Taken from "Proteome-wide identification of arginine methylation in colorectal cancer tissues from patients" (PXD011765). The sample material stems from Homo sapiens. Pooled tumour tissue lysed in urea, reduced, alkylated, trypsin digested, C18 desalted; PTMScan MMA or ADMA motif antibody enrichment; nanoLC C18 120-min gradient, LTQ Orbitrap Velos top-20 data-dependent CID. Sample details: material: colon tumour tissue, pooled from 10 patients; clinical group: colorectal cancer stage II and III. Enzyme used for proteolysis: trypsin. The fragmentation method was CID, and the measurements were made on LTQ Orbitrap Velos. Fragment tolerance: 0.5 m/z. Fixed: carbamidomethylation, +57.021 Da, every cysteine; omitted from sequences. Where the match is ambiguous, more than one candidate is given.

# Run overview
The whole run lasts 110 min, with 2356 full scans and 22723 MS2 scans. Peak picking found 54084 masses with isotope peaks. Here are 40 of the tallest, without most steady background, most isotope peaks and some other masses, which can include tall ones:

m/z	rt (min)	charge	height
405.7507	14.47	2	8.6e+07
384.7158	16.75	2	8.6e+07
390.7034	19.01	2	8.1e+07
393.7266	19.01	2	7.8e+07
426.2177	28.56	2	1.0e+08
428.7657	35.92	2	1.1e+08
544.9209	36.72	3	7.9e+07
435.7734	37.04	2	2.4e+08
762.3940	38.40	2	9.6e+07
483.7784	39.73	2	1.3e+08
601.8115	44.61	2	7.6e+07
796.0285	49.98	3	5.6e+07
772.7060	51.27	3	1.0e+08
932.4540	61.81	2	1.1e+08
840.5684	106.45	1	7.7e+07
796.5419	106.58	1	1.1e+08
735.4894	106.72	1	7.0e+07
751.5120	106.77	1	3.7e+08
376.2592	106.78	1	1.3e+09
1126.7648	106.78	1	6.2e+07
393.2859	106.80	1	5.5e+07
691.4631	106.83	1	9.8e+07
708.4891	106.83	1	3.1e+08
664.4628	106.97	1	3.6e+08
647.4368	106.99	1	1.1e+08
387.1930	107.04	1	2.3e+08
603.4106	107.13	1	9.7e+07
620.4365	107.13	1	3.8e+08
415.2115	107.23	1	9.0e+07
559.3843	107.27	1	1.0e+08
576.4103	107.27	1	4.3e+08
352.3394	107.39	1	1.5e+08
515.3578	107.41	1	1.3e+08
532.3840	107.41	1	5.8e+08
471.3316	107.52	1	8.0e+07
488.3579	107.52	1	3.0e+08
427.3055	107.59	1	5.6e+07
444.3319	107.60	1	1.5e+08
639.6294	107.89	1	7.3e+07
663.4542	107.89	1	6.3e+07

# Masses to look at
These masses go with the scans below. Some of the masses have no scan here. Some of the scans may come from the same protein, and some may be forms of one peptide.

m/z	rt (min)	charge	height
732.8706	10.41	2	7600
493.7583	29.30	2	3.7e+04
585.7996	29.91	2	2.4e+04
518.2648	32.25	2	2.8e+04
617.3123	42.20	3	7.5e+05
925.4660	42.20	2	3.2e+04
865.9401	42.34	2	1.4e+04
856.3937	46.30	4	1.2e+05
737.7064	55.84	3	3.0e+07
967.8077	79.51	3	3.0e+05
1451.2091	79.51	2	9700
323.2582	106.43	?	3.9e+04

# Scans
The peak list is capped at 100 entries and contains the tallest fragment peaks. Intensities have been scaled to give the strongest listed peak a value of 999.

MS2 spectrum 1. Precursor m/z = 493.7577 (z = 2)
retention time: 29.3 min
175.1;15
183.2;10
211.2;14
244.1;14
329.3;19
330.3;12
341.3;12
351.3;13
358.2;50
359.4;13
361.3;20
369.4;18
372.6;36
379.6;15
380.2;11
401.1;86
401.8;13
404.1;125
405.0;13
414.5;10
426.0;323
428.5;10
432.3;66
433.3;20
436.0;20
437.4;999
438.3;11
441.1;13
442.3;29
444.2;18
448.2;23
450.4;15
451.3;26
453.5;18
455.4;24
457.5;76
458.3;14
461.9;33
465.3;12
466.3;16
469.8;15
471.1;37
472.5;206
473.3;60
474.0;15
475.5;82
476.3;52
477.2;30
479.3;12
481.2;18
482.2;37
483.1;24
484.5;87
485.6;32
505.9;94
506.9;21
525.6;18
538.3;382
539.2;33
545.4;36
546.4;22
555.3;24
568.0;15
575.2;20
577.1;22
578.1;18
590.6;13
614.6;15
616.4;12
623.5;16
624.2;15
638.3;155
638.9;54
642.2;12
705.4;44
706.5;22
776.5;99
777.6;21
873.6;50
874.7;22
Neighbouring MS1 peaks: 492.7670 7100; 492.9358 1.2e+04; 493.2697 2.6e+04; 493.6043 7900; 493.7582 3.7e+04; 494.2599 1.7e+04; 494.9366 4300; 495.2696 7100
Proposed sequence: IPACIAGER 90%
From: Neutrophil defensin 3 (DEFA3, P59666) (or a close relative)
Fragment annotation: 361.3 = y3+ | 432.3 = y4+ | 545.4 = y5+ | 705.4 = y6+ | 776.5 = y7+ | 873.6 = y8+ | 437.4 = y8++ | 442.3 = b4+ | 555.3 = b5+ | 433.3 = y4+ isotope | 706.5 = y6+ isotope | 777.6 = y7+ isotope | 874.7 = y8+ isotope

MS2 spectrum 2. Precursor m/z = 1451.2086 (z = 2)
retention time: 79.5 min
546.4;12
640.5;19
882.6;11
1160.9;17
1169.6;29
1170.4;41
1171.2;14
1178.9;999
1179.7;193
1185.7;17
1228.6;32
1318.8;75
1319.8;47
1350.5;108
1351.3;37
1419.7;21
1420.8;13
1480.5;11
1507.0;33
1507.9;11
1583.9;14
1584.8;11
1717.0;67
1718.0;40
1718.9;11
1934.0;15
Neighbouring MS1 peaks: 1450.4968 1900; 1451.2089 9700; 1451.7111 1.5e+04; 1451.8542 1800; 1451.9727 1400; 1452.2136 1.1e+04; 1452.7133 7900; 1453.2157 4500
Proposed sequence: SDPFVPPAASSEPLSTPWNELNYVGGR(+14.02) 85% / something unlisted 15%
From: A-kinase anchor protein 8 (AKAP8, O43823)
Fragment annotation: 1318.8 = y11+ | 1419.7 = y12+ | 1507.0 = y13+ | 1717.0 = y15+ | 1178.9 = y22++ | 1228.6 = y23++ | 1350.5 = y25++ | 546.4 = b5+ | 882.6 = b9+ | 1185.7 = b12+ | 1583.9 = b16+ | 1169.6 = y22-H2O++ | 1319.8 = y11+ isotope | 1420.8 = y12+ isotope | 1507.9 = y13+ isotope | 1584.8 = b16+ isotope | 1718.0 = y15+ isotope

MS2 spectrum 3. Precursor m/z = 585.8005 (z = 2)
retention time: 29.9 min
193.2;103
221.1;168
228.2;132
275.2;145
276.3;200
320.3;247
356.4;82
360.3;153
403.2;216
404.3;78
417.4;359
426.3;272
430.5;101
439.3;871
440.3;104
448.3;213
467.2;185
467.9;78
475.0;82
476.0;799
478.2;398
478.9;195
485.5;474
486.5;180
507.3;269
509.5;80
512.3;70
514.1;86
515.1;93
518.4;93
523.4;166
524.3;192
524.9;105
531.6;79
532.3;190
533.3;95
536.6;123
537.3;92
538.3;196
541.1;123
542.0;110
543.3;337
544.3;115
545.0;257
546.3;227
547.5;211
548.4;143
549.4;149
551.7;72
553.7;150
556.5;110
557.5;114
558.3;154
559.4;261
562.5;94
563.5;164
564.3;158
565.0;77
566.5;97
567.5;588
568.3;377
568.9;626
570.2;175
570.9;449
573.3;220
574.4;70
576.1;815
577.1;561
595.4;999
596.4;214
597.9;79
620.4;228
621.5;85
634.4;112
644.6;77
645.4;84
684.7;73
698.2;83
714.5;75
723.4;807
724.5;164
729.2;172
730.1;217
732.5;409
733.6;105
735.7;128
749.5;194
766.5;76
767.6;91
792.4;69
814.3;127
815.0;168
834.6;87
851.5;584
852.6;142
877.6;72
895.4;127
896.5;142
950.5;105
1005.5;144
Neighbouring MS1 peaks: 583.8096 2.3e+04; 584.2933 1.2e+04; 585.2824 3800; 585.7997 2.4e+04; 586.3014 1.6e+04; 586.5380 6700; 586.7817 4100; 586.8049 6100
Proposed sequence: GYVQQGVYSR(+14.02) 99%
From: Zinc finger MIZ domain-containing protein 2 (ZMIZ2, Q8NF64)
Fragment annotation: 276.3 = y2+ | 439.3 = y3+ | 538.3 = y4+ | 595.4 = y5+ | 723.4 = y6+ | 851.5 = y7+ | 426.3 = y7++ | 950.5 = y8+ | 476.0 = y8++ | 221.1 = b2+ | 320.3 = b3+ | 448.3 = b4+ | 732.5 = b7+ | 558.3 = b5-H2O+ | 714.5 = b7-H2O+ | 877.6 = b8-H2O+ | 193.2 = a2+ | 440.3 = y3+ isotope | 596.4 = y5+ isotope | 724.5 = y6+ isotope | 733.6 = b7+ isotope | 852.6 = y7+ isotope

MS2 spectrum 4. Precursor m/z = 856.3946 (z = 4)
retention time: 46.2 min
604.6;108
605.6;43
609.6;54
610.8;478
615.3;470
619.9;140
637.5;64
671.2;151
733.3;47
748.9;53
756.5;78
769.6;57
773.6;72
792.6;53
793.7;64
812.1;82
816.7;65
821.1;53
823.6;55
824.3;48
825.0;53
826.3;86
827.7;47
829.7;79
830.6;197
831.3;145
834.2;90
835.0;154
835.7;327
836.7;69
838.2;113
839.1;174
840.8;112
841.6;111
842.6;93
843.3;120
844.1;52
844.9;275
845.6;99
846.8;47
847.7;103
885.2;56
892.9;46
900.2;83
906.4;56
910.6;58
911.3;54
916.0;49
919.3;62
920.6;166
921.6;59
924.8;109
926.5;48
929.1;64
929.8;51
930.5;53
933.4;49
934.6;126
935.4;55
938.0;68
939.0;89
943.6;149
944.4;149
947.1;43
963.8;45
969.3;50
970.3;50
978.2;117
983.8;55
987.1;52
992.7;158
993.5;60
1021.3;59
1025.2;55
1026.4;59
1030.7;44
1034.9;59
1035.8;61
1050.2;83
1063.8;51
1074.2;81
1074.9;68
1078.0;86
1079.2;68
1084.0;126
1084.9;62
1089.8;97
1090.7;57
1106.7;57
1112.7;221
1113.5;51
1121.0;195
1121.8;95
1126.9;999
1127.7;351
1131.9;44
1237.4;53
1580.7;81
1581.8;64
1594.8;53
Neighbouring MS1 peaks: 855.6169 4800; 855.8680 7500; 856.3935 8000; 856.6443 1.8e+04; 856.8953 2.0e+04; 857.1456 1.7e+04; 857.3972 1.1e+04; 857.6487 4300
Proposed sequence: none found

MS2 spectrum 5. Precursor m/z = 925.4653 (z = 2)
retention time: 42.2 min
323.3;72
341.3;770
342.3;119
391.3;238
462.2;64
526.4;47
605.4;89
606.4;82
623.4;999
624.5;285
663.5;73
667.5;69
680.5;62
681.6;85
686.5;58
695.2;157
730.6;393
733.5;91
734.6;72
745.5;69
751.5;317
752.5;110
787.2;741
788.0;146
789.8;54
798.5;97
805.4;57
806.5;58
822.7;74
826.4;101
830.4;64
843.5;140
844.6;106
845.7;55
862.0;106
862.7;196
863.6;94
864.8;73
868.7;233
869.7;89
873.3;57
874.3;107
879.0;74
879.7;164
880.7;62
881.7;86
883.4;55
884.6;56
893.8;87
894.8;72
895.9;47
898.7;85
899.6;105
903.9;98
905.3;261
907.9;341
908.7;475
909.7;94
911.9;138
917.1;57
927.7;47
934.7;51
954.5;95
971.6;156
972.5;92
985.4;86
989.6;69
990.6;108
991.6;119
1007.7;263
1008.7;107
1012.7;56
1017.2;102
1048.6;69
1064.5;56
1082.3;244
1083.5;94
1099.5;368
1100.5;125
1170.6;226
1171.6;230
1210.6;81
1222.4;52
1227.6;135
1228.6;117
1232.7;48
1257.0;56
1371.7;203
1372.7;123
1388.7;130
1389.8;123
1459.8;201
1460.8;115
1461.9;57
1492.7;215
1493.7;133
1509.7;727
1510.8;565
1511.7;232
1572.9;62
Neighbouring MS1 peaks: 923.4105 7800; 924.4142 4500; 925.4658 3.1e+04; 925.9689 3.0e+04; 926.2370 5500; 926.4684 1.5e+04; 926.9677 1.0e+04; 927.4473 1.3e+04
Proposed sequence: NYLAW(+31.99)YQQKPGQPPK 90%
From: Immunoglobulin kappa variable 4-1 (IGKV4-1, P06312)
Fragment annotation: 341.3 = y3+ | 526.4 = y5+ | 623.4 = y6+ | 751.5 = y7+ | 879.7 = y8+ | 1007.7 = y9+ | 1170.6 = y10+ | 1388.7 = y11+ | 1459.8 = y12+ | 730.6 = y12++ | 1572.9 = y13+ | 787.2 = y13++ | 868.7 = y14++ | 391.3 = b3+ | 462.2 = b4+ | 680.5 = b5+ | 971.6 = b7+ | 1099.5 = b8+ | 1227.6 = b9+ | 1509.7 = b12+ | 323.3 = y3-H2O+ | 605.4 = y6-H2O+ | 989.6 = y9-H2O+ | 990.6 = y9-NH3+ | 1371.7 = y11-NH3+ | 826.4 = b6-NH3+ | 954.5 = b7-NH3+ | 1210.6 = b9-NH3+ | 1492.7 = b12-NH3+ | 624.5 = y6+ isotope | 752.5 = y7+ isotope | 880.7 = y8+ isotope | 972.5 = b7+ isotope | 1008.7 = y9+ isotope | 1100.5 = b8+ isotope | 1228.6 = b9+ isotope | 1372.7 = y11-NH3+ isotope | 1389.8 = y11+ isotope | 1460.8 = y12+ isotope | 1493.7 = b12-NH3+ isotope | 1510.8 = b12+ isotope

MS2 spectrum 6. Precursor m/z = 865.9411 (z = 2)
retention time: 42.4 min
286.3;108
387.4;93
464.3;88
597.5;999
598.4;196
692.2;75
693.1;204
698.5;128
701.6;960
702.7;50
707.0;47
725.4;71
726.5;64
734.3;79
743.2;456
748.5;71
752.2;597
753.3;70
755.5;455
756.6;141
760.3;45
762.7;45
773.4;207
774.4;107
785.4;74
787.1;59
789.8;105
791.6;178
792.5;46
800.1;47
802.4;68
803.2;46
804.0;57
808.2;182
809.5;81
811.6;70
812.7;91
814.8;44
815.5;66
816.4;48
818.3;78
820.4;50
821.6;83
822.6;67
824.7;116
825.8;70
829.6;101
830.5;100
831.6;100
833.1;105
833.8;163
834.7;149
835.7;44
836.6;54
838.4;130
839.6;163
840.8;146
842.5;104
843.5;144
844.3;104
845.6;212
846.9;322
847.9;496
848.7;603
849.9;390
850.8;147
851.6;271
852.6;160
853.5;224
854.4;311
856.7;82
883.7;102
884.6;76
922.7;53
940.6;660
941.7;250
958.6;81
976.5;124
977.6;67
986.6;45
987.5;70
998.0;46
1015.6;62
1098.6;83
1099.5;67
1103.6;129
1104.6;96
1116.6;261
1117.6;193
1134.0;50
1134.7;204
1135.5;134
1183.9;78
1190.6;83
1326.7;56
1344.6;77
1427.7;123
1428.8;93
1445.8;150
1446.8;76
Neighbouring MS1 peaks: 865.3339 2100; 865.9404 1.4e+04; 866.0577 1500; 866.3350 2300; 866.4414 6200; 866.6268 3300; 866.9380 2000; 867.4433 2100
Proposed sequence: LDTPNSYGQGTPLTPR(+14.02) 99%
From: Histone-lysine N-methyltransferase SETD1B (SETD1B, Q9UPS6)
Fragment annotation: 286.3 = y2+ | 387.4 = y3+ | 597.5 = y5+ | 698.5 = y6+ | 755.5 = y7+ | 883.7 = y8+ | 940.6 = y9+ | 1103.6 = y10+ | 1190.6 = y11+ | 701.6 = y13++ | 752.2 = y14++ | 809.5 = y15++ | 791.6 = b7+ | 848.7 = b8+ | 976.5 = b9+ | 1134.7 = b11+ | 1344.6 = b13+ | 1445.8 = b14+ | 922.7 = y9-H2O+ | 743.2 = y14-H2O++ | 773.4 = b7-H2O+ | 958.6 = b9-H2O+ | 1015.6 = b10-H2O+ | 1116.6 = b11-H2O+ | 1326.7 = b13-H2O+ | 1427.7 = b14-H2O+ | 820.4 = a8+ | 598.4 = y5+ isotope | 756.6 = y7+ isotope | 792.5 = b7+ isotope | 849.9 = b8+ isotope | 941.7 = y9+ isotope | 977.6 = b9+ isotope | 1104.6 = y10+ isotope | 1135.5 = b11+ isotope | 1446.8 = b14+ isotope

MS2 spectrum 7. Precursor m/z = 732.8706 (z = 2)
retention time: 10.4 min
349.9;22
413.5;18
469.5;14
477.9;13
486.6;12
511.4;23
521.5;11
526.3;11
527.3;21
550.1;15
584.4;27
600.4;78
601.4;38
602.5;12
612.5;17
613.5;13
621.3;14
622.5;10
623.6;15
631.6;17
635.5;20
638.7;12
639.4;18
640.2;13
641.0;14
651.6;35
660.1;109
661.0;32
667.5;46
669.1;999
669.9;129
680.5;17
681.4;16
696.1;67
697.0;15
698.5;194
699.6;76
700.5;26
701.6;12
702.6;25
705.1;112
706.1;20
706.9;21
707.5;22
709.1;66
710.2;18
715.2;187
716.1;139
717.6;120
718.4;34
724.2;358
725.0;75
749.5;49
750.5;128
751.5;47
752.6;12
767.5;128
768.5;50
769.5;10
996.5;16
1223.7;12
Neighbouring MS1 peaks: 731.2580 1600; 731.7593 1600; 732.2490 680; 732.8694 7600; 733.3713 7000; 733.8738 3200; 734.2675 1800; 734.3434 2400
Proposed sequence: AR(+14.02)GR(+14.02)GGDQQSGYGK 90%
From: Isoform 3 of Heterogeneous nuclear ribonucleoprotein D0 (HNRNPD, Q14103-3)
Fragment annotation: 511.4 = y5+ | 767.5 = y7+ | 698.5 = b7+ | 660.1 = b13++ | 749.5 = y7-H2O+ | 750.5 = y7-NH3+ | 724.2 = prec-H2O++ | 699.6 = b7+ isotope | 751.5 = y7-NH3+ isotope | 768.5 = y7+ isotope

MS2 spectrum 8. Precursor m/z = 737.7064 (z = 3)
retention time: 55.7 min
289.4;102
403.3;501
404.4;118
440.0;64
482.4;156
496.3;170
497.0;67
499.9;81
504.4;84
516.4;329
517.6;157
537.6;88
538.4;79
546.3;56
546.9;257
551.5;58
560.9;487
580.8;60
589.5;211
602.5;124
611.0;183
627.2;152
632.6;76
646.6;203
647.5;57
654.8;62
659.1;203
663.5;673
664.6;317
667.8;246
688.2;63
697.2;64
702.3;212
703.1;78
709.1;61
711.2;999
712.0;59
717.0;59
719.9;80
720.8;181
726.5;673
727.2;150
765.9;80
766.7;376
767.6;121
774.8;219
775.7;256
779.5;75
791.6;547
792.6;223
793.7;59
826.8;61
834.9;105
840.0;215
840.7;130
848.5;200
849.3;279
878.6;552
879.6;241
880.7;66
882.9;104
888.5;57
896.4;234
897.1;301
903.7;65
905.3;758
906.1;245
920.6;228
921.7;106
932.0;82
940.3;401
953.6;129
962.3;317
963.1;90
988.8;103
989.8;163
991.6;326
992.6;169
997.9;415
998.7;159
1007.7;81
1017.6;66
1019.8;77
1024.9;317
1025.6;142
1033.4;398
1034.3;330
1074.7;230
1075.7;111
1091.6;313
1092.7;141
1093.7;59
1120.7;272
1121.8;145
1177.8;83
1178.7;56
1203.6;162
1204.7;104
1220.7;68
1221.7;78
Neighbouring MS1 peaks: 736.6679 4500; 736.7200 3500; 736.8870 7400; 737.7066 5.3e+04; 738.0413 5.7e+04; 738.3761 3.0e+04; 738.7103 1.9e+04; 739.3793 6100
Proposed sequence: LGEHNIDVLEGNEQFINAAK 99%
From: Trypsin (P00761, Sus scrofa), a common contaminant
Fragment annotation: 289.4 = y3+ | 403.3 = y4+ | 516.4 = y5+ | 663.5 = y6+ | 791.6 = y7+ | 920.6 = y8+ | 1091.6 = y10+ | 546.3 = y10++ | 1220.7 = y11+ | 611.0 = y11++ | 667.8 = y12++ | 717.0 = y13++ | 551.5 = b5+ | 779.5 = b7+ | 878.6 = b8+ | 440.0 = b8++ | 991.6 = b9+ | 1120.7 = b10+ | 560.9 = b10++ | 1177.8 = b11+ | 589.5 = b11++ | 646.6 = b12++ | 711.2 = b13++ | 848.5 = b15++ | 905.3 = b16++ | 962.3 = b17++ | 997.9 = b18++ | 1033.4 = b19++ | 1017.6 = y9-NH3+ | 774.8 = y14++ or b14++ | 404.4 = y4+ isotope | 664.6 = y6+ isotope | 792.6 = y7+ isotope | 879.6 = b8+ isotope | 921.7 = y8+ isotope | 992.6 = b9+ isotope | 1092.7 = y10+ isotope | 1121.8 = b10+ isotope | 1178.7 = b11+ isotope

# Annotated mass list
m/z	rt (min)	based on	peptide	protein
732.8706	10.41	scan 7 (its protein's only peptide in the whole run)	AR(+14.02)GR(+14.02)GGDQQSGYGK	HNRNPD (rests on one peptide)
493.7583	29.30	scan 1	IPACIAGER	DEFA3 (or a close relative)
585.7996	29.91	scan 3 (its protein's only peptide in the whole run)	GYVQQGVYSR(+14.02)	ZMIZ2 (rests on one peptide)
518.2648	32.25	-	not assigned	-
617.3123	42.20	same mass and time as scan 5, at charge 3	NYLAW(+31.99)YQQKPGQPPK	IGKV4-1
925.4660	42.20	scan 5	NYLAW(+31.99)YQQKPGQPPK	IGKV4-1
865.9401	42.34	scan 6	LDTPNSYGQGTPLTPR(+14.02)	SETD1B
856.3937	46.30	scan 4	not assigned	-
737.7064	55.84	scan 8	LGEHNIDVLEGNEQFINAAK	Trypsin (P00761) of Sus scrofa, a contaminant
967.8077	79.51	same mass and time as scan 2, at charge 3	SDPFVPPAASSEPLSTPWNELNYVGGR(+14.02)	AKAP8
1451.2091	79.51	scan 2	SDPFVPPAASSEPLSTPWNELNYVGGR(+14.02)	AKAP8
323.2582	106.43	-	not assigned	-